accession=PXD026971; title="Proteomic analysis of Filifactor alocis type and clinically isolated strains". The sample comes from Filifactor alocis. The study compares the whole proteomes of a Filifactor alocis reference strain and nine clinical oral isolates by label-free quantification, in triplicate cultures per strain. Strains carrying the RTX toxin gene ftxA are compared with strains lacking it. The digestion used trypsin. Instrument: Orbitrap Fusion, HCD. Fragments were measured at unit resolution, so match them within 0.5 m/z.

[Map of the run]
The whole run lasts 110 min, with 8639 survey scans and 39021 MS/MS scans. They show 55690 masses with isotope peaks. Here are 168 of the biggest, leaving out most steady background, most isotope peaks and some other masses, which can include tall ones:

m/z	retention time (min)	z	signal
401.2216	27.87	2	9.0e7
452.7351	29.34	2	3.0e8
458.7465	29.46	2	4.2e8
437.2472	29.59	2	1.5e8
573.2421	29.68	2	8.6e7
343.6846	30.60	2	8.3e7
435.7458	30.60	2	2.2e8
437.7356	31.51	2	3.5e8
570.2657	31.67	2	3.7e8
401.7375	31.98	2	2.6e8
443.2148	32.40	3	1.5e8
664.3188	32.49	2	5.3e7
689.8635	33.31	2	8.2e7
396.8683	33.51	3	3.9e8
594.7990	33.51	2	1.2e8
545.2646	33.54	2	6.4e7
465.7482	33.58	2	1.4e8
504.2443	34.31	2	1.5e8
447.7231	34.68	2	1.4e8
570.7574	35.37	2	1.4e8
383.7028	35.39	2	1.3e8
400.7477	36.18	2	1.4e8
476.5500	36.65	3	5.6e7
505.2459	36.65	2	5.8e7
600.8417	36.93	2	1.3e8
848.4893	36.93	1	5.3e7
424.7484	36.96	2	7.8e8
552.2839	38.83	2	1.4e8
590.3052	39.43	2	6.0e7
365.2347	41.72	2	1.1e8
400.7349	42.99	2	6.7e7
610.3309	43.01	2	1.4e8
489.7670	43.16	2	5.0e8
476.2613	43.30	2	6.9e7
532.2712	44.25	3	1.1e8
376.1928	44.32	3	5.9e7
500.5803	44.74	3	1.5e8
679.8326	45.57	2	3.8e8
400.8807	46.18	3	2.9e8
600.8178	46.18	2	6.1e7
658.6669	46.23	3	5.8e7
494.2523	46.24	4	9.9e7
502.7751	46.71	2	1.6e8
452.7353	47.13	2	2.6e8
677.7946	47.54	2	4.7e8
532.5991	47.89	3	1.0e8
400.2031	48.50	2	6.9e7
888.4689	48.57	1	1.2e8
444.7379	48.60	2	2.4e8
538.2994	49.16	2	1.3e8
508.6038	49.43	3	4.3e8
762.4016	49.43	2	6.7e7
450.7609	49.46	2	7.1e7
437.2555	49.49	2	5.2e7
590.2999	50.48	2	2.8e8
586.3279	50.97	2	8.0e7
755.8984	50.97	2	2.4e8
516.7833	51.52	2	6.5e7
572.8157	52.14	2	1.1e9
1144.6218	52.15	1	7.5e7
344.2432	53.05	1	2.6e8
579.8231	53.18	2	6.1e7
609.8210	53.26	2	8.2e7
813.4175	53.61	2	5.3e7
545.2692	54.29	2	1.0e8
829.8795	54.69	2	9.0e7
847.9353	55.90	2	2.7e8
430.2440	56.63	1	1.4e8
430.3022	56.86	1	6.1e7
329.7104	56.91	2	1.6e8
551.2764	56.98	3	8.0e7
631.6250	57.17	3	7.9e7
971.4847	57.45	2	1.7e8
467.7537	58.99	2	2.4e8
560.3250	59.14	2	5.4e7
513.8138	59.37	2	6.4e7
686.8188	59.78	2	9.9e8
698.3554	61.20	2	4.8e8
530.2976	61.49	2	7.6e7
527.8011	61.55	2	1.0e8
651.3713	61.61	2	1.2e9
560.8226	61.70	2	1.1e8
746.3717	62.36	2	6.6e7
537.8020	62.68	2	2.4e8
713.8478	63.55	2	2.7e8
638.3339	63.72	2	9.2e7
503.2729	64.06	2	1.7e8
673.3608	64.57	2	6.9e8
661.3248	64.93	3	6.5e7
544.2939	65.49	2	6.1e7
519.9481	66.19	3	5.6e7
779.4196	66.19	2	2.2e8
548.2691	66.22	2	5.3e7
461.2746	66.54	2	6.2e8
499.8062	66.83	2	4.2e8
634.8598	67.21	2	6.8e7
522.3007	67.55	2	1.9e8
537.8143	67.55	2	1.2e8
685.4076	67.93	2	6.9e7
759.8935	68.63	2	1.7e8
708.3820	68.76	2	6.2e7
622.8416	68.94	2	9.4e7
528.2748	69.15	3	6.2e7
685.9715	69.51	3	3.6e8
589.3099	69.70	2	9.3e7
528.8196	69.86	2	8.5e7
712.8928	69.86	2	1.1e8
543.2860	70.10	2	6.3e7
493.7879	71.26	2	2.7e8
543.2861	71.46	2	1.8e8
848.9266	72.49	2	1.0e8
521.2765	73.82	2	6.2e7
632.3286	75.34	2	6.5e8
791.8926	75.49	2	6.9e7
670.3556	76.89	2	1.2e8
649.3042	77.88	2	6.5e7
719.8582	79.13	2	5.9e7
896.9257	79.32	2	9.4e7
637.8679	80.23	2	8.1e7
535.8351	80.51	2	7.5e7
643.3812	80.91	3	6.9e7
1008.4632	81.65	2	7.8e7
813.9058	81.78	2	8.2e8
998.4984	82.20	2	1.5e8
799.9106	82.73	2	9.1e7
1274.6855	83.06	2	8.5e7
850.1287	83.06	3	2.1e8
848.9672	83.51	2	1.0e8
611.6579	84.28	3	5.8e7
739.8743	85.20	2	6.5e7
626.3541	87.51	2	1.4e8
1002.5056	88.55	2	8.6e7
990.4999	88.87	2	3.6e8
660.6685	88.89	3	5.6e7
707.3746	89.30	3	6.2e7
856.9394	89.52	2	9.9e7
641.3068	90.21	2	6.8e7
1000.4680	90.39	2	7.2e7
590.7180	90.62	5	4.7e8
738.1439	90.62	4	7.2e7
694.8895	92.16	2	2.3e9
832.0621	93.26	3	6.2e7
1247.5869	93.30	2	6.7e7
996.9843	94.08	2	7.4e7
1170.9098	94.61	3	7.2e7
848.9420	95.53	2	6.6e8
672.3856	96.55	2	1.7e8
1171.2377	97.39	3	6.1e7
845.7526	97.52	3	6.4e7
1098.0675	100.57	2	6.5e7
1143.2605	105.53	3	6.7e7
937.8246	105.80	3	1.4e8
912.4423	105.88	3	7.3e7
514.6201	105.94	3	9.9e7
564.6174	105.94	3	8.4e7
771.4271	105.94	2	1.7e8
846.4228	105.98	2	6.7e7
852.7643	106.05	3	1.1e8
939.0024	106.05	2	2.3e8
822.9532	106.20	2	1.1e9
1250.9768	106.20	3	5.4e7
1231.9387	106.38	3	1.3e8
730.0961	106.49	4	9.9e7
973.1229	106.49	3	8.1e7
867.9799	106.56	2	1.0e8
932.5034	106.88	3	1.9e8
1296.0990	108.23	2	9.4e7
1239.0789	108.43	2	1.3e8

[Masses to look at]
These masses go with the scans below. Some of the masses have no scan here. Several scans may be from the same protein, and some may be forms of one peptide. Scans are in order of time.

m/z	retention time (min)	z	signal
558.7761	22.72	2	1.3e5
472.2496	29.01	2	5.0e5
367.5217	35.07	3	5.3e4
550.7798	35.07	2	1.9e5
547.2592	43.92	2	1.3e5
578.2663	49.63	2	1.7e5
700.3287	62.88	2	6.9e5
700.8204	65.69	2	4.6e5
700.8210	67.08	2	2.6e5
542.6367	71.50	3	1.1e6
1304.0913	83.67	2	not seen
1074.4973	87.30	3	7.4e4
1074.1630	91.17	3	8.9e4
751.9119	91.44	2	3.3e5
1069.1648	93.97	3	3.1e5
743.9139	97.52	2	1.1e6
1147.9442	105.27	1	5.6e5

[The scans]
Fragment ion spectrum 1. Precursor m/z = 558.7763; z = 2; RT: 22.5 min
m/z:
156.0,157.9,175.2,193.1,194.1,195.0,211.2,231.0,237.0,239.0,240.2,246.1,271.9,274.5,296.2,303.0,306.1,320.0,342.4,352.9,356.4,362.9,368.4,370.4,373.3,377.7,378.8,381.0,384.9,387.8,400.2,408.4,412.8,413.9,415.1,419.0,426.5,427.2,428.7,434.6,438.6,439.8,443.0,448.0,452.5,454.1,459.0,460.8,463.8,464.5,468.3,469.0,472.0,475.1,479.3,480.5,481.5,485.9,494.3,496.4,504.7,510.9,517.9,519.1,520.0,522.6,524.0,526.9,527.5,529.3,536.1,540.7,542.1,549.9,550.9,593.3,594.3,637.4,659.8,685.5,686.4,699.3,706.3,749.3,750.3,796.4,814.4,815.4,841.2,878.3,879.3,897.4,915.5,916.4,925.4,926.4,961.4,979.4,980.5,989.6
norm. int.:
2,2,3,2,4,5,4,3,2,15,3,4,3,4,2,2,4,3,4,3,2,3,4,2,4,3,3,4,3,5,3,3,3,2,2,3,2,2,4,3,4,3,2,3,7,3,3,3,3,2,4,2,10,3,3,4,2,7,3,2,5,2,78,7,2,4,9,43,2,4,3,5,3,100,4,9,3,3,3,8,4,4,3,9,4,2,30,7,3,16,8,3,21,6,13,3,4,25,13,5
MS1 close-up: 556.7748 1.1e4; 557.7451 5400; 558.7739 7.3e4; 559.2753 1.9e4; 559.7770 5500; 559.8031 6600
Shortlist:
1. HTEGVLSM[+15.9949]AR 99%
Peak assignments:
549.9 p-H2O²⁺
979.4 y9
878.3 y8
239.0 b2
925.4 b9-NH3
980.5 y9 M+1
749.3 y7
593.3 y5
879.3 y8 M+1
750.3 y7 M+1
246.1 y2
961.4 y9-H2O
926.4 b9-NH3 M+1
706.3 b7-H2O
594.3 y5 M+1

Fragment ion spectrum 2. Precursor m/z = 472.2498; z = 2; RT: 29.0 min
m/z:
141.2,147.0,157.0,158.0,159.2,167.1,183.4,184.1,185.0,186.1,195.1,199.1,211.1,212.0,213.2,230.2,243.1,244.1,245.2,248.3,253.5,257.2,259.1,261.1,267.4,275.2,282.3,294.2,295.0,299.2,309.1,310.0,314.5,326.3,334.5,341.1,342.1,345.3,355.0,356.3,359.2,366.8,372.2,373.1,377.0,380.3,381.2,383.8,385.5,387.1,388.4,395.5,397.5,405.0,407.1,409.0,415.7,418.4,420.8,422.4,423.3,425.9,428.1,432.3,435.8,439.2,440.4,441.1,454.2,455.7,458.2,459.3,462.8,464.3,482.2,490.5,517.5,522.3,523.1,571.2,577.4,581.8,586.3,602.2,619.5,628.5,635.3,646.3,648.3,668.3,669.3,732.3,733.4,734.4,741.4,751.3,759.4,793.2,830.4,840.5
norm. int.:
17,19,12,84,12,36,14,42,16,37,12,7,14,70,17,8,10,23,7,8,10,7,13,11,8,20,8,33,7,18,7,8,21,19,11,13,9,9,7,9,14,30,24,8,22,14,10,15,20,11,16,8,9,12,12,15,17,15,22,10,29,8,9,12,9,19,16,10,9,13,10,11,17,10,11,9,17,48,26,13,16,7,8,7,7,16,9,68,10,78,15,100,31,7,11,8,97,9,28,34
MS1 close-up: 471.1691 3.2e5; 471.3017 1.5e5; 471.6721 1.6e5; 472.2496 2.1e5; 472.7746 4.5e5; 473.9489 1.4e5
Shortlist:
1. PNPIVEM[+15.9949]K 99%
Peak assignments:
732.3 y6
212.0 b2
522.3 y4
184.1 a2
294.2 y2
733.4 y6 M+1
366.8 y6²⁺
423.3 y3
147.0 y1
195.1 b2-NH3
635.3 y5
309.1 b3

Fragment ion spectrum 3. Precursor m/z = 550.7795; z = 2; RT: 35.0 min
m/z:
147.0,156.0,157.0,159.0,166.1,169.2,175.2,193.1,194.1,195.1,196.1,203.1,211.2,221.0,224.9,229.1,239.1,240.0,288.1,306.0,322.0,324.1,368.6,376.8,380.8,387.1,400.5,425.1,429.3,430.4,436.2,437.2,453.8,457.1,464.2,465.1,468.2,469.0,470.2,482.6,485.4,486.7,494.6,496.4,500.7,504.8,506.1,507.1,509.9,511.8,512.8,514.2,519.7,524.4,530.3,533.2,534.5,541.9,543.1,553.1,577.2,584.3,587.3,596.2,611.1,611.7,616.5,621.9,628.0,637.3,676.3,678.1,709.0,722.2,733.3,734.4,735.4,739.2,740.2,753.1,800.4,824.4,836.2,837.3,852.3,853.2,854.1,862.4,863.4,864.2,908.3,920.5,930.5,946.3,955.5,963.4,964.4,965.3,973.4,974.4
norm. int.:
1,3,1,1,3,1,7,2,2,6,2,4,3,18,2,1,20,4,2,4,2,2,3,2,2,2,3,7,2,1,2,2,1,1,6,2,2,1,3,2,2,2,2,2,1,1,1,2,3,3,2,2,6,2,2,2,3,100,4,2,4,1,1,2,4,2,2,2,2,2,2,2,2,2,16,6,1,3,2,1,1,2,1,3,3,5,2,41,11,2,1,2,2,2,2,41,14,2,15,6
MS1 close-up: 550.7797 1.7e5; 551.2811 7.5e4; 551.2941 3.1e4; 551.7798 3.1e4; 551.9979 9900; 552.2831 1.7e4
Against scan 1, the neutral mass is about 15.99 Da lighter. Recurring here: scan 1's b2. Moved by the same mass: that scan's y5 to 577.2, y7 to 733.3, y8 to 862.4, y9 to 963.4.
Shortlist:
1. HTEGVLSMAR 99%
Peak assignments:
541.9 p-H2O²⁺
963.4 y9
862.4 y8
239.1 b2
221.0 b2-H2O
733.3 y7
964.4 y9 M+1
863.4 y8 M+1
175.2 y1
425.1 b4
734.4 y7 M+1
464.2 y4
577.2 y5
211.2 a2
837.3 b8-H2O
637.3 b6
465.1 y4 M+1

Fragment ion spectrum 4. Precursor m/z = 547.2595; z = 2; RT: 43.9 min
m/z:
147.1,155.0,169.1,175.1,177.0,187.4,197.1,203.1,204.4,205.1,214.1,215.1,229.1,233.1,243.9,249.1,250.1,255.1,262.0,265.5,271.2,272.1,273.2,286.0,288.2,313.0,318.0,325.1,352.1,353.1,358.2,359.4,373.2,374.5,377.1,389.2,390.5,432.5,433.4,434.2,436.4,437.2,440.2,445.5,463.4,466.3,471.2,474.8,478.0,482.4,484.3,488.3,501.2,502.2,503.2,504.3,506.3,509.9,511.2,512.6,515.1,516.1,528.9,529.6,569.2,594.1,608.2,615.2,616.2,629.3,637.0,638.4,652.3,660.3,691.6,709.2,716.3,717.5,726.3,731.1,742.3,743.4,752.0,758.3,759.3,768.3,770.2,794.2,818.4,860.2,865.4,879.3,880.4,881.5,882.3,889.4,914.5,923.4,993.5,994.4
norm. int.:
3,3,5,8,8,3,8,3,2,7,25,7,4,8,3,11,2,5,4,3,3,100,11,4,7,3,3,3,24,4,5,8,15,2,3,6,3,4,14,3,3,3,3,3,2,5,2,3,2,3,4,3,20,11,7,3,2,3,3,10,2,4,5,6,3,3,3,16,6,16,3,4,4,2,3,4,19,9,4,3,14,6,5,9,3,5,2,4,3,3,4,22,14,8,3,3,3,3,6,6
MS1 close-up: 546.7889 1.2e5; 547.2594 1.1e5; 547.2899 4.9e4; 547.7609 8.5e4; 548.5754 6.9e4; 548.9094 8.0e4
Shortlist:
1. GFM[+15.9949]IQGGDPR 80%
2. another sequence or form 20%
Peak assignments:
272.1 y2
352.1 b3
501.2 y5
629.3 y6
742.3 y7
175.1 y1
205.1 b2
743.4 y7 M+1
255.1 y2-NH3
353.1 b3 M+1
437.2 a4
889.4 y8

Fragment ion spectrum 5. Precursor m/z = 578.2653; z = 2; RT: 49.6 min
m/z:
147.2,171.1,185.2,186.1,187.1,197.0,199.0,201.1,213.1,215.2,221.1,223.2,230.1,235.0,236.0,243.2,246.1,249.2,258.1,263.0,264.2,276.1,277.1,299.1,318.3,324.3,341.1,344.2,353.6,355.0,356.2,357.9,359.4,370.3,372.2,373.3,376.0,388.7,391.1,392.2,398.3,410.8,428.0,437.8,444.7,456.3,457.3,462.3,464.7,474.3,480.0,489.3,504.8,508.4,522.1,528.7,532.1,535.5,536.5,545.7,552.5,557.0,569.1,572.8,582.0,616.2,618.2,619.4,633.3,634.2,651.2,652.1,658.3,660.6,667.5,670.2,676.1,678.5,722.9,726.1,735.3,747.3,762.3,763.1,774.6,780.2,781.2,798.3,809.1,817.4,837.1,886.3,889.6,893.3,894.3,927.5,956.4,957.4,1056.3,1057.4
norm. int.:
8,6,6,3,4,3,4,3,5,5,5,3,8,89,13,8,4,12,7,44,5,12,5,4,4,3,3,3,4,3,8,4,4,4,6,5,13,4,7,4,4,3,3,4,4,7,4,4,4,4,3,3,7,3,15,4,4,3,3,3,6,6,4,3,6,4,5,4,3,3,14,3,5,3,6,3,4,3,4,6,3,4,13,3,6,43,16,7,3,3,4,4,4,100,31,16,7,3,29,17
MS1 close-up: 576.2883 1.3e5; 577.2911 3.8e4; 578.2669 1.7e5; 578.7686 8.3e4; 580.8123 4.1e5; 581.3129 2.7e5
Shortlist:
1. VYLEEMDEK 99%
Peak assignments:
893.3 y7
235.0 a2
263.0 b2
780.2 y6
894.3 y7 M+1
1056.3 y8
1057.4 y8 M+1
781.2 y6 M+1
522.1 y4
651.2 y5
762.3 y6-H2O
376.0 b3
276.1 y2
391.1 y3
747.3 b6-H2O
616.2 b5-H2O
652.1 y5 M+1

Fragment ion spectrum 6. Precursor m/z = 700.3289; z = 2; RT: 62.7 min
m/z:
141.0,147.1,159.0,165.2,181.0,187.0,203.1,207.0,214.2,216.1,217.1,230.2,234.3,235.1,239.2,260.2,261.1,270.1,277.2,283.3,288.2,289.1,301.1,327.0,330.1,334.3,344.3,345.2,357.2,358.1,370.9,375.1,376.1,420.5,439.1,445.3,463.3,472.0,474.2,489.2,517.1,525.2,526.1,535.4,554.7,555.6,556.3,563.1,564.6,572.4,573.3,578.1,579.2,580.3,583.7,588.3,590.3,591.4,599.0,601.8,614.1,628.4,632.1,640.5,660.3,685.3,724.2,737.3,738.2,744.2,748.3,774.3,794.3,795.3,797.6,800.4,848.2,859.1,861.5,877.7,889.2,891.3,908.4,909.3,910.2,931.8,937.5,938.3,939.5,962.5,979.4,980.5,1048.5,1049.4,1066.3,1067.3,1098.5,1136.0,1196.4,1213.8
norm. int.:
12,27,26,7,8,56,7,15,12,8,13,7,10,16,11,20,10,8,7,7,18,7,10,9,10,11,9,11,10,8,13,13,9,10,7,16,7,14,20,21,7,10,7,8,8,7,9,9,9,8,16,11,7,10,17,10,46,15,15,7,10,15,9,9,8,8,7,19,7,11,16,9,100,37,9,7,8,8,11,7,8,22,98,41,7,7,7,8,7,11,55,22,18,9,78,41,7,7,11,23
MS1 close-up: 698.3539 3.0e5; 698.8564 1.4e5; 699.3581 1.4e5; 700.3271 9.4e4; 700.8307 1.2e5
Shortlist:
1. GEFSANGFTNDLK 99%
Peak assignments:
794.3 y7
908.4 y8
1066.3 y10
187.0 b2
979.4 y9
590.3 y5
909.3 y8 M+1
1067.3 y10 M+1
795.3 y7 M+1
147.1 y1
159.0 a2
891.3 y8-NH3
980.5 y9 M+1
489.2 y4
474.2 b5-H2O
260.2 y2
737.3 y6
573.3 y5-NH3
591.4 y5 M+1
375.1 y3
357.2 y3-H2O
738.2 y6 M+1

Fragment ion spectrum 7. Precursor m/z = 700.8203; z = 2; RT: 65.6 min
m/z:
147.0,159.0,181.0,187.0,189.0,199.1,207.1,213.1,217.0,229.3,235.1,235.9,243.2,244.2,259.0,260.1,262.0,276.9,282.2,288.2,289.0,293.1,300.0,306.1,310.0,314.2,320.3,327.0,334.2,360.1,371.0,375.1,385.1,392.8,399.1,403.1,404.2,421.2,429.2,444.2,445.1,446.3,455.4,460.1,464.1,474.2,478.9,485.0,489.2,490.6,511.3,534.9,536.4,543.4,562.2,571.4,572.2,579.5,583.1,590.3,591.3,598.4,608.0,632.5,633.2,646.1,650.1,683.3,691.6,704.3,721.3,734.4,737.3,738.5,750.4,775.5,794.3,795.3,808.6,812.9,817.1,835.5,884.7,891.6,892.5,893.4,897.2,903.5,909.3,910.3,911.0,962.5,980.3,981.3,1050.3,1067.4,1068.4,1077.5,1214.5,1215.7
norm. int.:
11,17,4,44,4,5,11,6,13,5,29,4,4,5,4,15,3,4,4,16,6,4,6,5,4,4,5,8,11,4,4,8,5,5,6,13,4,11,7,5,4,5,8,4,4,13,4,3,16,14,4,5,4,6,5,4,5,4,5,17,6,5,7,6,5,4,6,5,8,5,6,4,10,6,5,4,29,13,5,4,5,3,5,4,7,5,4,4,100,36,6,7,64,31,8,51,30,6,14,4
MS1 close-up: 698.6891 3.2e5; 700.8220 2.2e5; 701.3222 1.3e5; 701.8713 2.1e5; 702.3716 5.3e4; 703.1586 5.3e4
Compared with scan 6, this peptide measures about 0.98 Da heavier. The peaks in common include that scan's b2, y1, y2, y3, y4, y5, y6 and y7.
Shortlist:
1. GEFSAN[+0.9840]GFTNDLK 95%
Peak assignments:
909.3 y8
980.3 y9
1067.4 y10
187.0 b2
910.3 y8 M+1
981.3 y9 M+1
1068.4 y10 M+1
794.3 y7
159.0 a2
590.3 y5
489.2 y4
260.1 y2
1214.5 y11
490.6 y9²⁺
474.2 b5-H2O
795.3 y7 M+1
403.1 b4-H2O
334.2 b3
421.2 b4
147.0 y1
737.3 y6
375.1 y3
591.3 y5 M+1
306.1 a3
572.2 y5-H2O
243.2 y2-NH3
646.1 b7-H2O
1215.7 y11 M+1
404.2 b4-H2O M+1
464.1 a5

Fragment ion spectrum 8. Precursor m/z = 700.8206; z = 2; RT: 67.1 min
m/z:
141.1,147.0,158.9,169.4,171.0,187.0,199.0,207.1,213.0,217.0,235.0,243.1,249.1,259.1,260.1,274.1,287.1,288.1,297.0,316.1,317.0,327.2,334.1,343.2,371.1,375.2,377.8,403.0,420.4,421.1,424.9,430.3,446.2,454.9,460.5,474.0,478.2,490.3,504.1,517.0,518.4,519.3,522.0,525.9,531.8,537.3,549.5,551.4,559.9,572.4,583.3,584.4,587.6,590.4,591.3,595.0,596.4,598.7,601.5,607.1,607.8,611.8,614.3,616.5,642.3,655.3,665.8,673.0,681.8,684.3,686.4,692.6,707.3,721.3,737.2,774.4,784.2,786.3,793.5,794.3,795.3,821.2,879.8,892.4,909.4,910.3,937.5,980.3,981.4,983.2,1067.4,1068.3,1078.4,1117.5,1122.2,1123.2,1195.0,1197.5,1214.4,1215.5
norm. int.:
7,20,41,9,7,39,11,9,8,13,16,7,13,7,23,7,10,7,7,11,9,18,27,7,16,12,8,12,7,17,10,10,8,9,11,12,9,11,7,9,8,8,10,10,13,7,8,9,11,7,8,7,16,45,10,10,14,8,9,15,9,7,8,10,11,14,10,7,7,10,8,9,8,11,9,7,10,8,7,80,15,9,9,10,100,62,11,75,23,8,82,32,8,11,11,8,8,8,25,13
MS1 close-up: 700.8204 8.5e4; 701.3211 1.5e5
The same precursor as scan 7. Shared peaks include that scan's y3, y5, y6, y7, y8, y9, y10 and y11.
Shortlist:
1. GEFSAN[+0.9840]GFTNDLK 95%
Peak assignments:
909.4 y8
1067.4 y10
794.3 y7
980.3 y9
910.3 y8 M+1
590.4 y5
158.9 a2
187.0 b2
1068.3 y10 M+1
334.1 b3
1214.4 y11
260.1 y2
981.4 y9 M+1
147.0 y1
421.1 b4
795.3 y7 M+1
607.1 b6
1215.5 y11 M+1
403.0 b4-H2O
375.2 y3
316.1 b3-H2O
591.3 y5 M+1
737.2 y6
1197.5 y11-NH3
243.1 y2-NH3

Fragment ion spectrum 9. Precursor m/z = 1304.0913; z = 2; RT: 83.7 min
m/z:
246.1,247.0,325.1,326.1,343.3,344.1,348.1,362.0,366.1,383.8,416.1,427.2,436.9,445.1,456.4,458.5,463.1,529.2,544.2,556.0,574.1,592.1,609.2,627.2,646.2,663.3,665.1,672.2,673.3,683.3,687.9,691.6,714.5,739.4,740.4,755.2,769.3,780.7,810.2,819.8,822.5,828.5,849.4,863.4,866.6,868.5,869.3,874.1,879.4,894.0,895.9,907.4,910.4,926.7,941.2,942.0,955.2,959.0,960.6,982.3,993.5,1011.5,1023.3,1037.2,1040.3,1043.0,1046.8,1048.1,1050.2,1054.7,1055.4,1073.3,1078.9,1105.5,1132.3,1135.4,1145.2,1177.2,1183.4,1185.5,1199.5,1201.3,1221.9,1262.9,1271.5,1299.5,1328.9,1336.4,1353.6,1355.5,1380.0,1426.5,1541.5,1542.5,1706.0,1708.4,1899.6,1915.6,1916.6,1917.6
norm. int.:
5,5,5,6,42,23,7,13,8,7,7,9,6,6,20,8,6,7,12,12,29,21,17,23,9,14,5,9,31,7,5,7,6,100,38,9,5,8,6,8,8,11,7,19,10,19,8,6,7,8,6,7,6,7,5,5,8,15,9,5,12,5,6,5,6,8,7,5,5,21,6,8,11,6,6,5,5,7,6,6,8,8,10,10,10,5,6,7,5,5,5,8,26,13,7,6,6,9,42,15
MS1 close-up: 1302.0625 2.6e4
Shortlist: no peptide assigned

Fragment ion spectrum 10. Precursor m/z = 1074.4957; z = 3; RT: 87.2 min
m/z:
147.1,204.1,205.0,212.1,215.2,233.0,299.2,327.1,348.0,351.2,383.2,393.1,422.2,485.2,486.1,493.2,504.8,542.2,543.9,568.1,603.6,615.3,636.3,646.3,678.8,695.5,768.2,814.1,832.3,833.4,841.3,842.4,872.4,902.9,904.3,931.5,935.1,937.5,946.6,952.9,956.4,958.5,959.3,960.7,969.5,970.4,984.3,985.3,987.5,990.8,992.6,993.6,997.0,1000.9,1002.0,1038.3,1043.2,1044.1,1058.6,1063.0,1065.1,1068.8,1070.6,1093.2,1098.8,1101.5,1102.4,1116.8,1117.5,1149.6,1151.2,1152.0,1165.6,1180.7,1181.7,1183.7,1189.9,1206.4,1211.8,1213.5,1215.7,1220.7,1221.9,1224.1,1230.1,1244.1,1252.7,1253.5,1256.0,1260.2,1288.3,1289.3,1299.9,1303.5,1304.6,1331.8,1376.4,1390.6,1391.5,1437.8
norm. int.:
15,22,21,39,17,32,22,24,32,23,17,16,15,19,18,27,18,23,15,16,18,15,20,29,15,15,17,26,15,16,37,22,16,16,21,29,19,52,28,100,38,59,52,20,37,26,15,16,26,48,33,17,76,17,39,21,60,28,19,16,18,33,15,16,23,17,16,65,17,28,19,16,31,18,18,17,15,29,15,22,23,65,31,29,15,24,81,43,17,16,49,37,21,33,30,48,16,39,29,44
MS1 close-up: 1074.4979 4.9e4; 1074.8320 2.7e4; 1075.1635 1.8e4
Shortlist:
1. TMDPNSAGSQFFLM[+15.9949]TSVSPHLDGQYAAFGK at M+1 98%
Peak assignments:
1252.7 y23²⁺
997.0 y28³⁺
1116.8 y20²⁺
1043.2 y19²⁺
958.5 y27³⁺
1288.3 y24²⁺
1331.8 y25²⁺
1390.6 y13
956.4 y9
841.3 y8
969.5 y18²⁺
1303.5 y12
233.0 b2
348.0 b3
1304.6 y12 M+1
1224.1 y22²⁺
1206.4 y11
1391.5 y13 M+1
646.3 b6
493.2 y5
351.2 y3
842.4 y8 M+1
204.1 y2
1180.7 y21²⁺
422.2 y4
147.1 y1

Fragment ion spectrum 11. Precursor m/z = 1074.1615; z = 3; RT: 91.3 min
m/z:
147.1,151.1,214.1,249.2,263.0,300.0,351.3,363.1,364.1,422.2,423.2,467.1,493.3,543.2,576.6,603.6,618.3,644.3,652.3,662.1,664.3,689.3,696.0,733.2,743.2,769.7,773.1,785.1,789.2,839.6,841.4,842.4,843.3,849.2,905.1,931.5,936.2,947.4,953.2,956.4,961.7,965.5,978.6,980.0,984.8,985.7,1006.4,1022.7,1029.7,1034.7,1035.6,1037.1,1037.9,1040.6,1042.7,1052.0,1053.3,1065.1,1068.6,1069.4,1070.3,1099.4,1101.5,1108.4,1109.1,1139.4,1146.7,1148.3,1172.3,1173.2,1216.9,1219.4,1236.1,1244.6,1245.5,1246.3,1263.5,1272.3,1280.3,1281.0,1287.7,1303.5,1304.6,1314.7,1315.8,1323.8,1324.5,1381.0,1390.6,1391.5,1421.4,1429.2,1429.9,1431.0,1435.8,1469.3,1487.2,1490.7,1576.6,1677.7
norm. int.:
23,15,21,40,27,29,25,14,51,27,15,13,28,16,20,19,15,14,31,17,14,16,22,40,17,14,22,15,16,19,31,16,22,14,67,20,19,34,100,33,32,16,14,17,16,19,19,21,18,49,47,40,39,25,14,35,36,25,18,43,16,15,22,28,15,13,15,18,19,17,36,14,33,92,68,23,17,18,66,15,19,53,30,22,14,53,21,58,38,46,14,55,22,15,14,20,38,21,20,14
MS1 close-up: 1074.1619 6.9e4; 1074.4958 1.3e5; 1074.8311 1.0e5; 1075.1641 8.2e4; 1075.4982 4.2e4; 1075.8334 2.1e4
Shortlist:
1. TM[+15.9949]DPNSAGSQFFLMTSVSPHLDGQYAAFGK 99%
Peak assignments:
953.2 y27³⁺
1244.6 y23²⁺
905.1 y17²⁺
1280.3 y24²⁺
1381.0 y26²⁺
1429.2 y27²⁺
1323.8 y25²⁺
1303.5 y12
364.1 b3
1069.4 y10
733.2 b7
249.2 b2
1390.6 y13
956.4 y9
961.7 y18²⁺
841.4 y8
652.3 y12²⁺
1304.6 y12 M+1
1108.4 y20²⁺
493.3 y5
422.2 y4
351.3 y3
1040.6 y29³⁺
147.1 y1
773.1 b8-NH3
696.0 y13²⁺
1576.6 y15
839.6 y16²⁺
662.1 b6
842.4 y8 M+1
1070.3 y10 M+1
789.2 y15²⁺
644.3 b6-H2O
1677.7 y16
1219.4 b23²⁺
1435.8 b27²⁺

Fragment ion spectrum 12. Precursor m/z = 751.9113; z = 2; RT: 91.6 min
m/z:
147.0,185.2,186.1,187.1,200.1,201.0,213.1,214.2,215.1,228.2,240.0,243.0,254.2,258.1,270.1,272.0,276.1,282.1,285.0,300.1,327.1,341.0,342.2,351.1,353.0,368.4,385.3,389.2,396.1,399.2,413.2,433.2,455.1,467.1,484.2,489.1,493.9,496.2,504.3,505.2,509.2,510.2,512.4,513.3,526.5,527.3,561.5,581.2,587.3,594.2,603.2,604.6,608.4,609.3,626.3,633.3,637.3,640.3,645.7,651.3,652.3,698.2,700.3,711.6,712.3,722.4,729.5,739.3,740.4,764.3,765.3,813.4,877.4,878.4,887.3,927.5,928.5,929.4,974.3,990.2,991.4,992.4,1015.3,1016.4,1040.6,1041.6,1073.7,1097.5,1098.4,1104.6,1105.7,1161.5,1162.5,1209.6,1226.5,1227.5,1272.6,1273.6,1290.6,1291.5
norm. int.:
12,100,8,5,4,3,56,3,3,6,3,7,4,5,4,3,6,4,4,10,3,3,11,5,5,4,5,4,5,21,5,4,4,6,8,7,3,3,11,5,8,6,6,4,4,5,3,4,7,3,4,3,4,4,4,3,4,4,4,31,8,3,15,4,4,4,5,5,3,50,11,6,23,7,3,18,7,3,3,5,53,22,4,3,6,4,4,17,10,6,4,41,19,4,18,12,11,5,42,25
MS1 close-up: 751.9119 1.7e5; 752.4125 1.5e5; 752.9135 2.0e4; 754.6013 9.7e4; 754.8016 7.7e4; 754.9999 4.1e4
Shortlist:
1. VIEGLNLIM[+15.9949]DLEK 99%
Peak assignments:
185.2 a2
213.1 b2
991.4 y8
764.3 y6
1290.6 y11
1161.5 y10
651.3 y5
1291.5 y11 M+1
877.4 y7
992.4 y8 M+1
399.2 b4
1162.5 y10 M+1
1097.5 b10-NH3
147.0 y1
342.2 b3
1272.6 y11-H2O
504.3 y4
765.3 y6 M+1
1098.4 b10-NH3 M+1
652.3 y5 M+1
484.2 a5
878.4 y7 M+1
1104.6 y9
276.1 y2
739.3 b7
258.1 y2-H2O
505.2 y4 M+1
389.2 y3
1105.7 y9 M+1
1209.6 b11-H2O
722.4 b7-NH3
626.3 b6
496.2 y8²⁺

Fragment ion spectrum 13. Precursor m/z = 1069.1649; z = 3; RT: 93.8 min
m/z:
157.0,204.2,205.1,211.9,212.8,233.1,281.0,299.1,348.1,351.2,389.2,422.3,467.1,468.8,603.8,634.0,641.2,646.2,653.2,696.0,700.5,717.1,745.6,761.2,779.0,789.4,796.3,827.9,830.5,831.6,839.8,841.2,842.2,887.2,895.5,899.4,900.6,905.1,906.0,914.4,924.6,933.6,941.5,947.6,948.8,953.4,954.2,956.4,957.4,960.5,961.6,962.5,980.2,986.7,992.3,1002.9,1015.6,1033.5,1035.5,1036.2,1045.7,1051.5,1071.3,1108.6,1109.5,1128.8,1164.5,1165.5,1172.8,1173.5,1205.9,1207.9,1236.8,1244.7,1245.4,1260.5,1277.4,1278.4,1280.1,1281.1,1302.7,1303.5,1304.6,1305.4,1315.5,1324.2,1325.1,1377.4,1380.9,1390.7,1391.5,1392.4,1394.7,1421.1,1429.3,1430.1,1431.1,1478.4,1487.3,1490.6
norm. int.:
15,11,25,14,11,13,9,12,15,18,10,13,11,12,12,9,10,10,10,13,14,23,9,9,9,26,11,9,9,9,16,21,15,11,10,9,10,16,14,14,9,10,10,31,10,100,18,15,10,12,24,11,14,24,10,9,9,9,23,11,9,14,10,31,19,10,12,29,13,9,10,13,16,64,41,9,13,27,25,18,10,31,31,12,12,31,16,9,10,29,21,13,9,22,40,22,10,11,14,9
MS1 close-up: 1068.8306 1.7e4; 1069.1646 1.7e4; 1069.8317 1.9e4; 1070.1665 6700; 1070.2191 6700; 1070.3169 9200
Shortlist:
1. TMDPNSAGSQFFLMTSVSPHLDGQYAAFGK at M+1 90%
Peak assignments:
953.4 y27³⁺
1244.7 y23²⁺
1429.3 y27²⁺
1303.5 y12
1108.6 y20²⁺
1304.6 y12 M+1
1390.7 y13
1280.1 y24²⁺
205.1 a2
961.6 y18²⁺
717.1 b7
1391.5 y13 M+1
841.2 y8
351.2 y3
905.1 y17²⁺
956.4 y9
348.1 b3
233.1 b2
422.3 y4
603.8 y11²⁺ or y17³⁺
957.4 y9 M+1
646.2 b6

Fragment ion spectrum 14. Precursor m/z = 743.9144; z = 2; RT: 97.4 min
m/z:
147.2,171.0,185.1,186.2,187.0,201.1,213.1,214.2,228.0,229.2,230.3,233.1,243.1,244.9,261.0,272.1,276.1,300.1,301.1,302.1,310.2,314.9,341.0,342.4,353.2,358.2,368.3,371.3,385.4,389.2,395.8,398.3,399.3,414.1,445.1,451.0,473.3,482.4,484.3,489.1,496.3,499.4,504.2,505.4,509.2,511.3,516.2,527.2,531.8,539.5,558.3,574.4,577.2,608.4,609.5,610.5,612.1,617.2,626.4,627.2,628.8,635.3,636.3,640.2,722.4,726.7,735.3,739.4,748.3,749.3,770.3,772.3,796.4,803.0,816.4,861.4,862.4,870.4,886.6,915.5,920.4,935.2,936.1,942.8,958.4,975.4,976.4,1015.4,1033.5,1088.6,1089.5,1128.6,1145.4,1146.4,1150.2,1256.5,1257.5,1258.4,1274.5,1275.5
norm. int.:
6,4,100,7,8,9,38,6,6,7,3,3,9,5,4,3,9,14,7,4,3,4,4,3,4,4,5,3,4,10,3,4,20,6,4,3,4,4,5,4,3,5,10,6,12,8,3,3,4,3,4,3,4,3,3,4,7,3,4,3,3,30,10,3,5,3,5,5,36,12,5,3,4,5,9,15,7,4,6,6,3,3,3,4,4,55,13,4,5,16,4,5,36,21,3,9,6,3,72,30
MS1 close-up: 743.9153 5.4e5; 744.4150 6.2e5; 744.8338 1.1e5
Against scan 12, the neutral mass is about 15.99 Da lighter. The peaks in common include that scan's b2, b4, b6, b7, y1, y2, y3 and y4. Shifted by that mass: that scan's y5 to 635.3, y6 to 748.3, y7 to 861.4, y8 to 975.4, y9 to 1088.6.
Shortlist:
1. VIEGLNLIMDLEK 99%
Peak assignments:
185.1 a2
1274.5 y11
975.4 y8
213.1 b2
748.3 y6
1145.4 y10
1275.5 y11 M+1
635.3 y5
1146.4 y10 M+1
399.3 b4
1088.6 y9
861.4 y7
976.4 y8 M+1
749.3 y6 M+1
636.3 y5 M+1
504.2 y4
389.2 y3
276.1 y2
1256.5 y11-H2O
862.4 y7 M+1
147.2 y1
484.3 a5
1128.6 y10-NH3
739.4 b7
722.4 b7-NH3
958.4 y8-NH3
1089.5 y9 M+1
626.4 b6
617.2 y5-H2O
608.4 b6-H2O

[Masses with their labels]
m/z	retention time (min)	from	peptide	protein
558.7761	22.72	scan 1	HTEGVLSM[+15.9949]AR	Peptidyl-prolyl cis-trans isomerase (D6GS03)
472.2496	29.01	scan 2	PNPIVEM[+15.9949]K	Peptidyl-prolyl cis-trans isomerase (D6GS03)
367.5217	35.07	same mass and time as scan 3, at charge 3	HTEGVLSMAR	Peptidyl-prolyl cis-trans isomerase (D6GS03)
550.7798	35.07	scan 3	HTEGVLSMAR	Peptidyl-prolyl cis-trans isomerase (D6GS03)
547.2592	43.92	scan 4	GFM[+15.9949]IQGGDPR (uncertain)	Peptidyl-prolyl cis-trans isomerase (D6GS03), if the peptide is right
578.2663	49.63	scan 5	VYLEEMDEK	pyrR
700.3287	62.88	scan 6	GEFSANGFTNDLK	Peptidyl-prolyl cis-trans isomerase (D6GS03)
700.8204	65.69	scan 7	GEFSAN[+0.9840]GFTNDLK	Peptidyl-prolyl cis-trans isomerase (D6GS03)
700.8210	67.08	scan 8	GEFSAN[+0.9840]GFTNDLK	Peptidyl-prolyl cis-trans isomerase (D6GS03)
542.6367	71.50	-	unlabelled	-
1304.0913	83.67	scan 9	unlabelled	-
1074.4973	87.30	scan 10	TMDPNSAGSQFFLM[+15.9949]TSVSPHLDGQYAAFGK at M+1	Peptidyl-prolyl cis-trans isomerase (D6GS03)
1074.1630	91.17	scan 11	TM[+15.9949]DPNSAGSQFFLMTSVSPHLDGQYAAFGK	Peptidyl-prolyl cis-trans isomerase (D6GS03)
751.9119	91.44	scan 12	VIEGLNLIM[+15.9949]DLEK	Peptidyl-prolyl cis-trans isomerase (D6GS03)
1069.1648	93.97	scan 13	TMDPNSAGSQFFLMTSVSPHLDGQYAAFGK at M+1	Peptidyl-prolyl cis-trans isomerase (D6GS03)
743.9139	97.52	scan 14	VIEGLNLIMDLEK	Peptidyl-prolyl cis-trans isomerase (D6GS03)
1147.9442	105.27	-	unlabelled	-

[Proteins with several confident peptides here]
- Scans 1, 2, 3, 6, 7, 8, 10, 11, 12, 13 and 14: 5 peptides of Peptidyl-prolyl cis-trans isomerase (HMPREF0389_00359, D6GS03). These scans cover residues 2-9 and 74-139 of its 172 residues. Scan 4 may belong here too.